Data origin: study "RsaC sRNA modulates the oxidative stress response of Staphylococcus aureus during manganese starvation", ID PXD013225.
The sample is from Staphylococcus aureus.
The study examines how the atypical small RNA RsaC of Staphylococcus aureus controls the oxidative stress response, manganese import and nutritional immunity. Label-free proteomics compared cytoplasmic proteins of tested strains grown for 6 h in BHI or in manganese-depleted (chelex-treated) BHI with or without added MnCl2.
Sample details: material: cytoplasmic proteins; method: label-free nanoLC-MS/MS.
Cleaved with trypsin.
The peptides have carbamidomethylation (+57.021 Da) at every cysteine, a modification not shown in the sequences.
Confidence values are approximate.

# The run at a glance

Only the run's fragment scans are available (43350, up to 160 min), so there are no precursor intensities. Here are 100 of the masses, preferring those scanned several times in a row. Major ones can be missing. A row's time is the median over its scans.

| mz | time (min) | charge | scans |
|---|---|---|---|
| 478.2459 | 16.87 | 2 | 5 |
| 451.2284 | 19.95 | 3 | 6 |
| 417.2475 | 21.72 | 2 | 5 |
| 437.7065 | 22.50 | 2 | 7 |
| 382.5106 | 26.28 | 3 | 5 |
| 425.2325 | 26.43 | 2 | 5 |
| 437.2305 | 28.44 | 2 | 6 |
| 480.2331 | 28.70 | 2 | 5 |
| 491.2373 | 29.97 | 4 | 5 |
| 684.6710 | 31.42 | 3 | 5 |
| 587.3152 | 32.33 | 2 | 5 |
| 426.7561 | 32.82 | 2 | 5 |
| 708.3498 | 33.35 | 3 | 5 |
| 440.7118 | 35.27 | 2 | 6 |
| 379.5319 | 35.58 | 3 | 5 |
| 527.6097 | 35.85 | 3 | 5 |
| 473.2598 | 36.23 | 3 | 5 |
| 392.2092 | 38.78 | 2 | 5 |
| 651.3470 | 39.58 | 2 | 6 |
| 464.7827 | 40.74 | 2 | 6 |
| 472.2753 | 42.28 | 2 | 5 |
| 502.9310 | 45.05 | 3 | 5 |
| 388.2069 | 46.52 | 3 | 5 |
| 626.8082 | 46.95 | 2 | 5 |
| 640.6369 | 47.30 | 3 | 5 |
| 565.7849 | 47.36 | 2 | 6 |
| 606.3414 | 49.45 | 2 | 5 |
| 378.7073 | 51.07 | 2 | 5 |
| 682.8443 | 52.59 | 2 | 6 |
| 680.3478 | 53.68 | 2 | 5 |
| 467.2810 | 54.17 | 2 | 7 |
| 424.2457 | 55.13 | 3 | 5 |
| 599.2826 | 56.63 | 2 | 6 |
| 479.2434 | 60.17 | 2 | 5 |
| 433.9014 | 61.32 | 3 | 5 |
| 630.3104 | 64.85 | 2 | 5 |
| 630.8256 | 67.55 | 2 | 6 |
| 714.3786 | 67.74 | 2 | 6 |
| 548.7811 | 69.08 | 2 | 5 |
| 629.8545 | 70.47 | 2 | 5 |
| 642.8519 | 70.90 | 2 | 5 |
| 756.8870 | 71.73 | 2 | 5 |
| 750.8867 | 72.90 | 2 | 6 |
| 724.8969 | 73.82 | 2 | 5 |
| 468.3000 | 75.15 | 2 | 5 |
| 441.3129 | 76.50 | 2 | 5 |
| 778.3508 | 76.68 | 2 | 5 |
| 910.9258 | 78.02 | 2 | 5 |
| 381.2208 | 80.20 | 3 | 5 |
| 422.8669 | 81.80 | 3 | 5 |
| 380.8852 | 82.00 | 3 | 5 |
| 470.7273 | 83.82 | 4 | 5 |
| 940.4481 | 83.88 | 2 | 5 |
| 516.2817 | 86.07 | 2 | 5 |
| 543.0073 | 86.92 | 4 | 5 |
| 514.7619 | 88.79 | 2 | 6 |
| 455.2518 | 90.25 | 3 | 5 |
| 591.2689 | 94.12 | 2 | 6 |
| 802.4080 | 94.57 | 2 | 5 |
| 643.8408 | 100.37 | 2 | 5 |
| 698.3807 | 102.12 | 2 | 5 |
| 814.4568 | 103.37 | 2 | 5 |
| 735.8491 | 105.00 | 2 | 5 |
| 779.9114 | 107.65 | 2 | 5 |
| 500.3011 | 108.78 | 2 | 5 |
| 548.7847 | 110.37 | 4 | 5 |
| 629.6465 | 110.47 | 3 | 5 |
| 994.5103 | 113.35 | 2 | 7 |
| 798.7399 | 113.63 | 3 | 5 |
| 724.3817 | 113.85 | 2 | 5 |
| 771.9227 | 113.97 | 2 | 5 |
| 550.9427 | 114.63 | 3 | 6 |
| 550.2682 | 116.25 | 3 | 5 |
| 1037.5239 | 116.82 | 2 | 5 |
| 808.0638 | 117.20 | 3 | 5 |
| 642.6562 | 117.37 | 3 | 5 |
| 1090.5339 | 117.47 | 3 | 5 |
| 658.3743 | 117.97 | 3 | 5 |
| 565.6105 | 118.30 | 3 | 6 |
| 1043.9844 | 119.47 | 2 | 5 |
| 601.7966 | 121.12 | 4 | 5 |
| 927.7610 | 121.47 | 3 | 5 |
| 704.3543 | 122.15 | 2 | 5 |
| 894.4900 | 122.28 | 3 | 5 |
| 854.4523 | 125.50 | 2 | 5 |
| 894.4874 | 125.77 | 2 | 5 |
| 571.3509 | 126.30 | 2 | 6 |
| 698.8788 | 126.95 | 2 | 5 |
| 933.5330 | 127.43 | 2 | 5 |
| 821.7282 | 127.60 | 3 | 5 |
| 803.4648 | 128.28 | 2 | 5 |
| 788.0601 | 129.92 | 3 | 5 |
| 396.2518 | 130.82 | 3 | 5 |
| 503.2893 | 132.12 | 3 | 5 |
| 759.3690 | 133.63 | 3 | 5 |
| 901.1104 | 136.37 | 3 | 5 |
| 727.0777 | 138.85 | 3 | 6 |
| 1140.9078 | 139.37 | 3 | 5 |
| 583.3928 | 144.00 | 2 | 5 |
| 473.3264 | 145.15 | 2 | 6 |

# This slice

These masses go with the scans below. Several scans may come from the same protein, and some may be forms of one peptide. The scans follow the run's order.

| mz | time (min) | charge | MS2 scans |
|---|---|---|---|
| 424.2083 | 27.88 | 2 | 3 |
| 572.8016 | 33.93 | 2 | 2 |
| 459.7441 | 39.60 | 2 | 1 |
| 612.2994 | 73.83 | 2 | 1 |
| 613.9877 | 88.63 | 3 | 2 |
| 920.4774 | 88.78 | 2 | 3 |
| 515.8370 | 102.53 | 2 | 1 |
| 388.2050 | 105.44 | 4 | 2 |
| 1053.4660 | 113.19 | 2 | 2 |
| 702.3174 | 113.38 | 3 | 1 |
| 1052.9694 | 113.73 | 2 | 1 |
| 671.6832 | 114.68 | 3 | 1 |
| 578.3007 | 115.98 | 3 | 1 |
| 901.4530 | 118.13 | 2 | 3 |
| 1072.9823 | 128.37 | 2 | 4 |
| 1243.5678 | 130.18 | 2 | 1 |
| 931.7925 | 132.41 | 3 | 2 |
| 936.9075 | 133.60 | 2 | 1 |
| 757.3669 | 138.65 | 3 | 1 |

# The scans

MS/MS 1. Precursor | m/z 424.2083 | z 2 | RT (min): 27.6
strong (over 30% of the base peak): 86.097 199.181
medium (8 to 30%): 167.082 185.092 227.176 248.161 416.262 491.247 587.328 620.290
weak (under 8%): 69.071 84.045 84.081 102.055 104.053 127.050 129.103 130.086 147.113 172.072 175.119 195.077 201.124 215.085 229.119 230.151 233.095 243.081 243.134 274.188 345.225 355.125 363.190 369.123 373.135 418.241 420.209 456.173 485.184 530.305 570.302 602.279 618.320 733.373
What each peak is:
  587.328 y6
  416.262 y4
  345.225 y3
  175.119 y1
  274.188 y2
  233.095 a2
  570.302 y6-NH3
  243.081 b2-H2O
  102.055 a1
  104.053 imm. M
  485.184 b5-H2O
  84.045 imm. E-H2O
  530.305 y5
Proposed peptide: EMGNAAVR
Confidence: very high, 99%
Likely co-fragmented peptide: IIEAGDTK, 2+, precursor 423.73. Ions: y1 147.113, b2 227.176, y2 248.161, y3 363.190, y4 420.209, y5 491.247, y6 620.290, y7 733.373

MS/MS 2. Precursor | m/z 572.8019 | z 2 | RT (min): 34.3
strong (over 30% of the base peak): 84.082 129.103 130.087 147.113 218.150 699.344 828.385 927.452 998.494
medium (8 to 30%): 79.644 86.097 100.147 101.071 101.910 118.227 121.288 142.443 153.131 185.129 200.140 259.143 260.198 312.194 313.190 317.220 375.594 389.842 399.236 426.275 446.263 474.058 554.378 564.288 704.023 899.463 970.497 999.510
What each peak is:
  828.385 b7
  147.113 y1
  129.103 y1-H2O
  218.150 y2
  699.344 b6
  927.452 b8
  998.494 b9
  84.082 imm. K-NH3
  130.087 y1-NH3
  899.463 a8
  970.497 y9-H2O
  86.097 imm. L/I
  101.071 imm. Q
  446.263 y4
  564.288 precursor-NH3 2+
  200.140 y2-H2O
  399.236 b3
  317.220 y3
Proposed peptide: RIEQGDEVAK
Confidence: very high, 99%

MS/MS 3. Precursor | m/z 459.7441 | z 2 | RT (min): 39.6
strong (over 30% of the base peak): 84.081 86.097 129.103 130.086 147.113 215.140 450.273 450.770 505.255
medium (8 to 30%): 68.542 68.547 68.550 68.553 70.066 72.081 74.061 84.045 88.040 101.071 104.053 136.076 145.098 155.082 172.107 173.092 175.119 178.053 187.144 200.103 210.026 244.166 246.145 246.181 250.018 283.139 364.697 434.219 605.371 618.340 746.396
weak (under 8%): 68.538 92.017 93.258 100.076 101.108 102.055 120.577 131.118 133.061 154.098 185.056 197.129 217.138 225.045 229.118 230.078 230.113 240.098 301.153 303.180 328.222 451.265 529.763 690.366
What each peak is:
  86.097 imm. L/I
  505.255 y4
  101.071 imm. Q
  175.119 y1
  618.340 y5
  155.082 b2-H2O
  145.098 a2
  84.045 imm. Q-NH3
  173.092 b2
  434.219 y3
  746.396 y6
  74.061 imm. T
  283.139 b3-H2O
  104.053 imm. M
  303.180 y2
  301.153 b3
Proposed peptide: ATQIAMQR
Confidence: very high, 99%

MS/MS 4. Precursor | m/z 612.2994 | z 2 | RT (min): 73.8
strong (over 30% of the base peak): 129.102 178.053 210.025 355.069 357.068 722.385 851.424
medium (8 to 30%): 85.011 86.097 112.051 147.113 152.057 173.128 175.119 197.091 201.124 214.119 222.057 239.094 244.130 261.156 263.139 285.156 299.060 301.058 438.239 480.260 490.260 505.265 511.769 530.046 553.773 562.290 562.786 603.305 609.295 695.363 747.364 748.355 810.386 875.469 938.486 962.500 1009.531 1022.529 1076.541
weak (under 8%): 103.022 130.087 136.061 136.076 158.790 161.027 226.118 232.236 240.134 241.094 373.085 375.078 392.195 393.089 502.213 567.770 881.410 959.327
What each peak is:
  851.424 y7
  722.385 y6
  490.260 y8 2+
  603.305 precursor-H2O 2+
  175.119 y1
  86.097 imm. L/I
  480.260 y4
  609.295 y5
  962.500 y8-NH3
  502.213 b4
Proposed peptide: DEKELETGFR
Confidence: very high, 99%

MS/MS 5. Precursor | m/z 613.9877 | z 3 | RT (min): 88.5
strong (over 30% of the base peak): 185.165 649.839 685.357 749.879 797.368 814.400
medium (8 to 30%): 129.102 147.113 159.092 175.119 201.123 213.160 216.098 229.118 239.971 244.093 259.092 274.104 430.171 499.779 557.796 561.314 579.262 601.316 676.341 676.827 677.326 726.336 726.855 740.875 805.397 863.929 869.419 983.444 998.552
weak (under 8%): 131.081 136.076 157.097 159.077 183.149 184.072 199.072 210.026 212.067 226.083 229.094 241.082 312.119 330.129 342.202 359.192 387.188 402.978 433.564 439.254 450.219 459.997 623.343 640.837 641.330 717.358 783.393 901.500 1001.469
What each peak is:
  814.400 y14 2+
  649.839 y11 2+
  185.165 a2
  685.357 y12 2+
  749.879 y13 2+
  213.160 b2
  557.796 y9 2+
  676.341 y5
  863.929 y15 2+
  601.316 y10 2+
  740.875 y13-H2O 2+
  229.118 internal-VE
  175.119 y1
  201.123 internal-VE-CO
  259.092 internal-EE
  561.314 y4
  330.129 internal-EEA
  641.330 y11-NH3 2+
  342.202 b3
  640.837 y11-H2O 2+
  241.082 internal-EE-H2O
  312.119 internal-EEA-H2O
  439.254 internal-PILD
  623.343 internal-PSPILD
Proposed peptide: LVEEAPSPILDDETRR
Confidence: very high, 99%

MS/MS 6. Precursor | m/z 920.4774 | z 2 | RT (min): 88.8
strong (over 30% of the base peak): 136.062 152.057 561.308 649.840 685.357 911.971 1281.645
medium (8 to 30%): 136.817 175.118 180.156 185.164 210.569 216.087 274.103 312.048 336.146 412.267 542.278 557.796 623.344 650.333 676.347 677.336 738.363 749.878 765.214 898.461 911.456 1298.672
Same neutral mass as scan 5, in a different charge state and at about the same time. Shared peaks include that scan's y1, y4, y5, y9 2+, y11 2+, y12 2+ and y13 2+.
What each peak is:
  685.357 y12 2+
  649.840 y11 2+
  561.308 y4
  1281.645 y11-NH3
  911.971 precursor-NH3 2+
  175.118 y1
  676.347 y5
  623.344 internal-PSPILD
  749.878 y13 2+
  911.456 precursor-H2O 2+
  557.796 y9 2+
  185.164 a2
  1298.672 y11
  542.278 b5
Proposed peptide: LVEEAPSPILDDETRR
Confidence: high, 90%

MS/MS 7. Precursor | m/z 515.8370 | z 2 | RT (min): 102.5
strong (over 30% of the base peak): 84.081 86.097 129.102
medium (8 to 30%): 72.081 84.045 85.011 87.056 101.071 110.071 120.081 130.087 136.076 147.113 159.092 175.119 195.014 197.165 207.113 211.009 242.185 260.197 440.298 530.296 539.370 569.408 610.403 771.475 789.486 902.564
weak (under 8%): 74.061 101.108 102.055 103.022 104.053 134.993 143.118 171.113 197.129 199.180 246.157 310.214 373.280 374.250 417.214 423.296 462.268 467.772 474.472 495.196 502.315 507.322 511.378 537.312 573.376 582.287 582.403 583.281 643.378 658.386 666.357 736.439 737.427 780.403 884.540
What each peak is:
  129.102 y1-H2O
  86.097 imm. L/I
  84.081 imm. K-NH3
  72.081 imm. V
  147.113 y1
  136.076 imm. Y
  789.486 y7
  130.087 y1-NH3
  569.408 y5
  260.197 y2
  771.475 b7
  902.564 y8
  242.185 b2
  101.108 a1
  417.214 internal-GYPV
  310.214 internal-PVI
  373.280 y3
  507.322 precursor-NH3 2+
  658.386 b6
  423.296 internal-PVII
  462.268 b4
Proposed peptide: KIGYPVIIK
Confidence: very high, 99%

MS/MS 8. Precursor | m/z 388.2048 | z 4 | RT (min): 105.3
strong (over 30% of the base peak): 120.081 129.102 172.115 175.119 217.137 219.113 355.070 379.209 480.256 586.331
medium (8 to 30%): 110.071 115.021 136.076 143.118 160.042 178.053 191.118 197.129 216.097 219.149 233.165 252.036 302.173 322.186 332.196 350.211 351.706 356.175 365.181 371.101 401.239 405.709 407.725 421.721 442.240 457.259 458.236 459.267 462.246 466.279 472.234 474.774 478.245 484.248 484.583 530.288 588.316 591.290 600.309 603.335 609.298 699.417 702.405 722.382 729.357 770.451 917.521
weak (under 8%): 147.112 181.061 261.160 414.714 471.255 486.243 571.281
Against scan 4, this peptide measures about 326.21 Da heavier. Recurring here: that scan's y1, y4, y5 and y6.
What each peak is:
  379.209 y3
  120.081 imm. F
  480.256 y4
  175.119 y1
  322.186 y2
  591.290 y5-H2O
  442.240 b4
  405.709 b7-H2O 2+
  609.298 y5
  484.583 y12 3+ isotope
  462.246 y4-H2O
  484.248 y12 3+
  143.118 a2
  722.382 y6
  414.714 b7 2+
  471.255 b8 2+
  571.281 b5
Proposed peptide: VARDEKELETGFR
Confidence: very high, 99%

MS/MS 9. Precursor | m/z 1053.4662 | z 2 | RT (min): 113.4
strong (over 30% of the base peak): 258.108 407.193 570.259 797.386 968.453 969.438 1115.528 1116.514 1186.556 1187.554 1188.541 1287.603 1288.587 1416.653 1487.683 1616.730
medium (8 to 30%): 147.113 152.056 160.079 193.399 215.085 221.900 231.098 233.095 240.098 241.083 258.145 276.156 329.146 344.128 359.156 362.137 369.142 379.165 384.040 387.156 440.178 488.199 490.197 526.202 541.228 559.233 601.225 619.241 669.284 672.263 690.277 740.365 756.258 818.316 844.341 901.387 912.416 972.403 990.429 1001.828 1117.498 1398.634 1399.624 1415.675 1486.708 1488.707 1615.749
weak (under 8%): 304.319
What each peak is:
  969.438 y9
  1116.514 y10
  797.386 y7
  1288.587 y12
  1487.683 y14
  570.259 y4
  258.108 internal-EQ
  407.193 y3
  1416.653 y13
  1616.730 y15
  215.085 b2-H2O
  912.416 y8
  619.241 b5
  240.098 internal-EQ-H2O
  1399.624 y13-NH3
  359.156 internal-TEQ
  276.156 y2
  258.145 y2-H2O
  344.128 b3-H2O
  362.137 b3
  740.365 y6
  490.197 b4
  329.146 internal-QEA
  1398.634 y13-H2O
  147.113 y1
  233.095 b2
  488.199 internal-TEQE
  690.277 b6
  972.403 b9-H2O
  672.263 b6-H2O
  990.429 b9
  601.225 b5-H2O
  231.098 internal-TE
Proposed peptide: MTEQEAQTAFGN(+0.98)GGLYMEK
Confidence: very high, 99%

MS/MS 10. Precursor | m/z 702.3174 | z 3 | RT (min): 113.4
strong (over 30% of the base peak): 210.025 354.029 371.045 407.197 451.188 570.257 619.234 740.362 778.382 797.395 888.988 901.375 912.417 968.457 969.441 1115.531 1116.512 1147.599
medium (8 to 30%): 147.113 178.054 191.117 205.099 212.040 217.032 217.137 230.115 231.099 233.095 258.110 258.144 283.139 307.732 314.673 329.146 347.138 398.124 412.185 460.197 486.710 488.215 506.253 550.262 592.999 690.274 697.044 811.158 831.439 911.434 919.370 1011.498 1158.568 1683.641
Relative to scan 9, this peptide measures about 0.99 Da lighter. The peaks in common include scan 9's b2, b5, b6, y1, y3, y4, y6 and y7. Moved by the same mass: scan 9's y8 to 911.434, y9 to 968.457, y10 to 1115.531.
What each peak is:
  797.395 y7
  968.457 y9
  1115.531 y10
  570.257 y4
  407.197 y3
  619.234 b5
  740.362 y6
  901.375 b8-H2O
  911.434 y8
  205.099 a2
  233.095 b2
  329.146 internal-QEA
  919.370 b8
  690.274 b6
  258.144 y2-H2O
  147.113 y1
Proposed peptide: MTEQEAQTAFGNGGLYMEK
Confidence: very high, 99%

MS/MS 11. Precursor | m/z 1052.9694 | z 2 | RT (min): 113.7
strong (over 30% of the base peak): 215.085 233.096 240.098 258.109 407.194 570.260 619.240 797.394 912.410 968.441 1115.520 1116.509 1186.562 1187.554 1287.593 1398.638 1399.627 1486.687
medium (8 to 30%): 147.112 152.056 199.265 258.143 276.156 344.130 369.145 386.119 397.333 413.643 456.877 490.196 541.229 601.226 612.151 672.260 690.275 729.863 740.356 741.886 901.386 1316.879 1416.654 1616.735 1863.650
The same neutral mass as scan 10, at another charge and at about the same time. Recurring here: scan 10's b6, y1, y3, y4, y6, y7, y9 and y10.
What each peak is:
  968.441 y9
  1287.593 y12
  570.260 y4
  797.394 y7
  258.109 internal-EQ
  1115.520 y10
  1186.562 y11
  1486.687 y14
  215.085 b2-H2O
  407.194 y3
  240.098 internal-EQ-H2O
  1398.638 y13-NH3
  233.096 b2
  619.240 b5
  490.196 b4
  601.226 b5-H2O
  901.386 b8-H2O
  344.130 b3-H2O
  672.260 b6-H2O
  276.156 y2
  740.356 y6
  690.275 b6
  147.112 y1
  258.143 y2-H2O
Proposed peptide: MTEQEAQTAFGNGGLYMEK
Confidence: very high, 99%

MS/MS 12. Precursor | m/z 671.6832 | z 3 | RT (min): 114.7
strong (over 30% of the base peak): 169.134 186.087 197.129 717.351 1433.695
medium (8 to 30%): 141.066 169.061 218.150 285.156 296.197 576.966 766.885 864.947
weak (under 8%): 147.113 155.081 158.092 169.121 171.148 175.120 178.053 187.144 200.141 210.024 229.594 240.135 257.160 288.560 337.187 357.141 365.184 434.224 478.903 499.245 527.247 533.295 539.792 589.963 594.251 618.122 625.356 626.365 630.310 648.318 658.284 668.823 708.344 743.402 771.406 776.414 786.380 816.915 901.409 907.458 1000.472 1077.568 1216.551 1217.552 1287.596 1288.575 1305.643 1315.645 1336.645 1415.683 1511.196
What each peak is:
  717.351 y14 2+
  186.087 b2
  197.129 internal-VP
  1433.695 y14
  169.134 internal-VP-CO
  296.197 internal-VPV
  766.885 y15 2+
  169.061 b2-NH3
  864.947 y17 2+
  285.156 b3
  576.966 y17 3+
  218.150 y2
  357.141 internal-PGSD
  708.344 y14-H2O 2+
  1336.645 y13
  1077.568 y10
  533.295 y5
  147.113 y1
  648.318 y6
  776.414 y7
  158.092 a2
  434.224 y4
  257.160 a3
  907.458 y8
  668.823 y13 2+
  365.184 b4-NH3
  1415.683 y14-H2O
  630.310 y6-H2O
  155.081 internal-PG
  200.141 y2-H2O
  527.247 internal-PGSDGL
Proposed peptide: ANVPVVPGSDGLMKDVSEAK
Confidence: very high, 99%

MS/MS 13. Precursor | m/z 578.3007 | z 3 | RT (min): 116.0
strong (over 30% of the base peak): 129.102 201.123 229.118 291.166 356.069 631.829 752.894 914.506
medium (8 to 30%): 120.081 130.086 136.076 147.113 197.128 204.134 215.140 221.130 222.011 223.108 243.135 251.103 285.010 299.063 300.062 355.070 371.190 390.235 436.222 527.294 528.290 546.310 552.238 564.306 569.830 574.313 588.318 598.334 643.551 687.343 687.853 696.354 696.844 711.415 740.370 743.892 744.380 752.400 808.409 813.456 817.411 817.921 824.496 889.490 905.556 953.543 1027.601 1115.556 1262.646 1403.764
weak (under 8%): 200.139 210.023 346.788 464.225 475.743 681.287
What each peak is:
  201.123 a2
  229.118 b2
  129.102 y1-H2O
  752.894 y14 2+
  291.166 y3
  631.829 y12 2+
  808.409 y15-H2O 2+
  711.415 y7
  598.334 y6
  953.543 y9
  574.313 y11 2+
  147.113 y1
  687.343 y13-H2O 2+
  824.496 y8
  527.294 y5
  817.411 y15 2+
  696.354 y13 2+
  390.235 y4
  215.140 internal-EL-CO
  130.086 y1-NH3
  243.135 internal-EL
  743.892 y14-H2O 2+
  204.134 y2
  744.380 y14-NH3 2+
  1262.646 y12
Proposed peptide: VELEN(+0.98)GHEILAHVSGK
Confidence: very high, 99%

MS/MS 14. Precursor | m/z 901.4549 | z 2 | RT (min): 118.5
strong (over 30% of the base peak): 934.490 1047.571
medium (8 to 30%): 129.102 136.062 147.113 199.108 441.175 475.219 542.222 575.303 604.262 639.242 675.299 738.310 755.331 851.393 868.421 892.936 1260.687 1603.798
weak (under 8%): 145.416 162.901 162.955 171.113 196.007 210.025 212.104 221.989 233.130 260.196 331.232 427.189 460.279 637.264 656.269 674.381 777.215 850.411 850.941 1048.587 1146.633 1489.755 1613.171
What each peak is:
  934.490 y8
  1047.571 y9
  755.331 b7
  868.421 b8
  1603.798 y14
  604.262 internal-PYVDE
  441.175 internal-PNND
  1260.687 y11
  129.102 y1-H2O
  542.222 b5
  575.303 y5
  675.299 internal-PYVDEA
  199.108 b2
  147.113 y1
  639.242 b6-NH3
  475.219 internal-PYVD
  851.393 b8-NH3
  738.310 b7-NH3
  892.936 precursor-NH3 2+
  1146.633 y10
  171.113 a2
  460.279 y4
  850.941 y15 2+
  1489.755 y13
  674.381 y6
  656.269 b6
  212.104 internal-PN
  850.411 b8-H2O
  427.189 b4
  260.196 y2
  331.232 y3
Proposed peptide: TPNNDNVIPYVDEAIK
Confidence: very high, 99%

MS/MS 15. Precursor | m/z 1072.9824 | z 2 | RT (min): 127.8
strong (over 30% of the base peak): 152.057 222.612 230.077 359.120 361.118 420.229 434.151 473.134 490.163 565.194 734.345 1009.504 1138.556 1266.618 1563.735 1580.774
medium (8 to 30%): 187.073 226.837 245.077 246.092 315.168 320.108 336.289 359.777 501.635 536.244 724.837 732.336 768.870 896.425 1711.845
What each peak is:
  565.194 y5
  361.118 internal-MND
  1266.618 b11
  230.077 internal-ND
  1009.504 b9
  1138.556 b10
  1563.735 b14-NH3
  359.120 internal-NDE
  490.163 internal-MNDE
  1580.774 b14
  734.345 b13 2+
  434.151 y4
  420.229 b4
  896.425 b8
  732.336 b7-NH3
  1711.845 b15
  245.077 internal-DE
  315.168 internal-NSI
  246.092 internal-MN
  320.108 y3
  187.073 y2-H2O
Proposed peptide: SGKFNTNFLEQNSIMNDEG
Confidence: very high, 99%

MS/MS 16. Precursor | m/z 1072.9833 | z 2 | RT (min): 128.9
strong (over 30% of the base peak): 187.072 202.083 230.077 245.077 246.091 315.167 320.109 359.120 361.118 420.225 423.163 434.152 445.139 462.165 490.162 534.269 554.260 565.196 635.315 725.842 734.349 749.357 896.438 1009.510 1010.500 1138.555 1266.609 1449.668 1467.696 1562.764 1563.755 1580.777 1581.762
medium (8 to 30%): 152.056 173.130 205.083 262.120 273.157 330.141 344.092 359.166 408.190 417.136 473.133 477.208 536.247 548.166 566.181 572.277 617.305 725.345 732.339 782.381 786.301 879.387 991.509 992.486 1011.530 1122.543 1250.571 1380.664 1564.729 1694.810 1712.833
Same precursor as scan 15. Shared peaks include that scan's b9, b10, b11, b13 2+, b14, y3, y4 and y5.
What each peak is:
  230.077 internal-ND
  565.196 y5
  361.118 internal-MND
  359.120 internal-NDE
  1009.510 b9
  1138.555 b10
  434.152 y4
  490.162 internal-MNDE
  245.077 internal-DE
  896.438 b8
  420.225 b4
  246.091 internal-MN
  1266.609 b11
  635.315 b6
  1580.777 b14
  734.349 b13 2+
  1563.755 b14-NH3
  320.109 y3
  749.357 b7
  202.083 internal-NS
  1562.764 b14-H2O
  534.269 b5
  1449.668 b13-H2O
  187.072 y2-H2O
  1467.696 b13
  725.842 b13-NH3 2+
  315.167 internal-NSI
  992.486 b9-NH3
  1380.664 b12
  1694.810 b15-NH3
  725.345 b13-H2O 2+
  548.166 y5-NH3
  617.305 b6-H2O
  732.339 b7-NH3
  205.083 y2
  273.157 b3
  782.381 b14-NH3 2+
  262.120 internal-FN
  477.208 internal-FNTN
  991.509 b9-H2O
  330.141 internal-NTN
Proposed peptide: SGKFNTNFLEQNSIMNDEG
Confidence: very high, 99%

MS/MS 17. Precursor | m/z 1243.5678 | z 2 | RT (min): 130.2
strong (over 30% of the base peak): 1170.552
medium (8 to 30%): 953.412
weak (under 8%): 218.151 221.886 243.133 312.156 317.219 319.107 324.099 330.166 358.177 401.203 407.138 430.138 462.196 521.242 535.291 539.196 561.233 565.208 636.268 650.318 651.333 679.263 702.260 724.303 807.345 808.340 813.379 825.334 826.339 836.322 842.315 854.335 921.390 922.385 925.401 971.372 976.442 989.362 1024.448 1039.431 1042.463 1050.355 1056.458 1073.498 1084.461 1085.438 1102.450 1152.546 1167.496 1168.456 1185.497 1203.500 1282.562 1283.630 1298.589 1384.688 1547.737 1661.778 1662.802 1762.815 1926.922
What each peak is:
  1170.552 y10
  1384.688 y12
  636.268 internal-PPYYD
  1283.630 y11
  1152.546 y10-H2O
  1185.497 b10-H2O
  1073.498 y9
  1547.737 y13
  1102.450 b9
  535.291 y5
  1661.778 y14
  650.318 y6
  813.379 y7
  1762.815 y15
  1298.589 b11-H2O
  521.242 internal-PPYY
  1085.438 b9-NH3
  319.107 internal-SAC
  330.166 b3
  976.442 y8
  317.219 y3
  243.133 b2
  358.177 internal-PPY
  539.196 internal-CYTN
  724.303 b6
  312.156 b3-H2O
  807.345 b7-H2O
  1203.500 b10
  561.233 b5
  1056.458 y9-NH3
  401.203 b4
  218.151 y2
  324.099 internal-CY
  921.390 b8-H2O
  825.334 b7
Proposed peptide: IESACYTNYTIPPYYDSMVAK
Confidence: very high, 99%

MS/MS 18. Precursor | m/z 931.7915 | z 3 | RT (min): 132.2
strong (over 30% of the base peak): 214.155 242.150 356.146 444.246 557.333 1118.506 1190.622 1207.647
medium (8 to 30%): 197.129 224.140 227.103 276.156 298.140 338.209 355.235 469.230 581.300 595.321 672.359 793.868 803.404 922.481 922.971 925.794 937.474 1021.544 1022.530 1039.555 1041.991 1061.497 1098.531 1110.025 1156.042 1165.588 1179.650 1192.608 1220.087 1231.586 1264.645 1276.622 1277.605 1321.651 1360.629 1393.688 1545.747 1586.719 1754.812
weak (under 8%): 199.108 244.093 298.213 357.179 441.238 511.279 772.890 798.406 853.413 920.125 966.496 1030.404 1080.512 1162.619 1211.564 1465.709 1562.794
What each peak is:
  444.246 y4
  1118.506 y10
  1190.622 b11-NH3
  1207.647 b11
  356.146 internal-PEE
  214.155 a2
  242.150 b2
  557.333 y5
  1276.622 y23 2+
  355.235 b3
  1231.586 y11
  793.868 y14 2+
  1586.719 y14
  925.794 precursor-H2O 3+
  1360.629 y12
  1156.042 y21 2+
  1022.530 b9-NH3
  803.404 y7
  227.103 internal-PE
  672.359 y6
  1041.991 y19 2+
  469.230 internal-PEEI
  298.140 internal-APE
  1061.497 y9
  1110.025 b20-H2O 2+
  1754.812 y16
  581.300 b5-NH3
  1545.747 b14-NH3
  1179.650 a11
  224.140 b2-H2O
  1220.087 y22 2+
  1039.555 b9
  338.209 b3-NH3
  1098.531 y20 2+
  276.156 y2
  595.321 b11-H2O 2+
  1021.544 b9-H2O
  199.108 internal-PE-CO
  1211.564 y22-NH3 2+
  772.890 b14-H2O 2+
  511.279 b9-H2O 2+
  1562.794 b14
  357.179 internal-LQD
  244.093 internal-QD
Proposed peptide: QLLQDLGRDPAPEEIGEEMDLPAEK
Confidence: very high, 99%

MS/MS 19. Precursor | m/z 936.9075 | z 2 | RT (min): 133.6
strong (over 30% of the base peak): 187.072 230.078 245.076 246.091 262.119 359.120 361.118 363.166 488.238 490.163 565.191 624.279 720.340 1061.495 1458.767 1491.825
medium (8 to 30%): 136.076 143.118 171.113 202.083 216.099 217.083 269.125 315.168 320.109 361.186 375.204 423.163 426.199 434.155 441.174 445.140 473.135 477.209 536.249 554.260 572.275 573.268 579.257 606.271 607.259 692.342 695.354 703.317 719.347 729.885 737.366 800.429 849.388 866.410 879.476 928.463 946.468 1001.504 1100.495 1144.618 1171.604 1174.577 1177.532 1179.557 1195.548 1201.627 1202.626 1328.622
Relative to scan 15, this peptide measures about 272.15 Da lighter. Shared peaks include scan 15's y3, y4 and y5. Shifted by that mass: that scan's b8 to 624.279 (b5 here), b9 to 737.366 (b6 here), b10 to 866.410 (b7 here).
What each peak is:
  262.119 b2
  361.118 internal-MND
  187.072 y2-H2O
  359.120 internal-NDE
  565.191 y5
  624.279 b5
  720.340 b6-NH3
  363.166 b3
  490.163 internal-MNDE
  434.155 y4
  477.209 b4
  607.259 b5-NH3
  320.109 y3
  719.347 b6-H2O
  315.168 internal-NSI
  1177.532 b10-H2O
  849.388 b7-NH3
  375.204 internal-NFL
  606.271 b5-H2O
  737.366 b6
  1195.548 b10
  866.410 b7
Proposed peptide: FNTNFLEQNSIMNDEG
Confidence: very high, 99%

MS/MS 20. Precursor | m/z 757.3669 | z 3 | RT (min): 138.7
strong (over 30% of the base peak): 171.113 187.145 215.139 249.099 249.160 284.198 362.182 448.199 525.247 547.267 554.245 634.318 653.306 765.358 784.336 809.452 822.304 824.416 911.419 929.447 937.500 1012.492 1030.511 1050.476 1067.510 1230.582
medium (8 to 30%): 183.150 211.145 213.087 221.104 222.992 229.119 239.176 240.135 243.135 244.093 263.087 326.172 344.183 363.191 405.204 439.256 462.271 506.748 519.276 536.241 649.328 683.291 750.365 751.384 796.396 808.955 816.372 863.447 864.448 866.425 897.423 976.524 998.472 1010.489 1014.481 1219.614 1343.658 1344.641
What each peak is:
  448.199 b3
  547.267 b4
  784.336 y6
  929.447 b8
  1012.492 b9-H2O
  554.245 y4
  1030.511 b9
  536.241 y4-H2O
  998.472 y8
  263.087 y2
  683.291 y5
  816.372 b7
  897.423 y7
  506.748 b9-H2O 2+
  326.172 internal-TIE-H2O
  519.276 a4
  344.183 internal-TIE
Proposed peptide: FYHVPDGITIETLTEKYDE
Confidence: very high, 99%

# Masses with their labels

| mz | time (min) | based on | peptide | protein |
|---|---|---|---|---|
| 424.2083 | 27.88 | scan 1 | EMGNAAVR | Biotin carboxylase (A0A5S9I4R7) |
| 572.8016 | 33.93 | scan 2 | RIEQGDEVAK | sigA |
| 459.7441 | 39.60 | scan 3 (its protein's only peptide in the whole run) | ATQIAMQR | rnhB (rests on one peptide) |
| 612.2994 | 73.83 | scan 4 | DEKELETGFR | Biotin carboxylase (A0A5S9I4R7) |
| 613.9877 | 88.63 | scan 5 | LVEEAPSPILDDETRR | Biotin carboxylase (A0A5S9I4R7) |
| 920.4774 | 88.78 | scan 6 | LVEEAPSPILDDETRR | Biotin carboxylase (A0A5S9I4R7) |
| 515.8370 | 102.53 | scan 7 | KIGYPVIIK | Biotin carboxylase (A0A5S9I4R7) |
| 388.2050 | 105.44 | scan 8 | VARDEKELETGFR | Biotin carboxylase (A0A5S9I4R7) |
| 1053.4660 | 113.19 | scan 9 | MTEQEAQTAFGN(+0.98)GGLYMEK | Biotin carboxylase (A0A5S9I4R7) |
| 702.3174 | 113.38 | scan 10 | MTEQEAQTAFGNGGLYMEK | Biotin carboxylase (A0A5S9I4R7) |
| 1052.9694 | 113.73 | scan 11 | MTEQEAQTAFGNGGLYMEK | Biotin carboxylase (A0A5S9I4R7) |
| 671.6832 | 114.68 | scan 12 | ANVPVVPGSDGLMKDVSEAK | Biotin carboxylase (A0A5S9I4R7) |
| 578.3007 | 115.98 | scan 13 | VELEN(+0.98)GHEILAHVSGK | infA |
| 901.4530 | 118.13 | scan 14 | TPNNDNVIPYVDEAIK | Thiamine-binding protein (W8TWR9) |
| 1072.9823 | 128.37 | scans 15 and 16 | SGKFNTNFLEQNSIMNDEG | Biotin carboxylase (A0A5S9I4R7) |
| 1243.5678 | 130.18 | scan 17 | IESACYTNYTIPPYYDSMVAK | Biotin carboxylase (A0A5S9I4R7) |
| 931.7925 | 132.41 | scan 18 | QLLQDLGRDPAPEEIGEEMDLPAEK | sigA |
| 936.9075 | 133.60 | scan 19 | FNTNFLEQNSIMNDEG | Biotin carboxylase (A0A5S9I4R7) |
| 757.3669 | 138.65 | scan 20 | FYHVPDGITIETLTEKYDE | Thiamine-binding protein (W8TWR9) |

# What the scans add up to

- Scans 1, 4, 5, 6, 7, 8, 9, 10, 11, 12, 15, 16, 17 and 19: 10 peptides of Biotin carboxylase (TMSFP482_14500, A0A5S9I4R7). These scans cover residues 125-144, 149-157, 169-200, 237-260, 368-388 and 433-451 of its 451 residues.
- Scans 2 and 18: 2 peptides of RNA polymerase sigma factor SigA (sigA, P0A0I8). These scans cover residues 123-132 and 225-249 of its 368 residues.
- Scans 14 and 20: 2 peptides of Thiamine-binding protein (ACR79_03010, W8TWR9). These scans cover residues 14-29 and 79-97 of its 97 residues.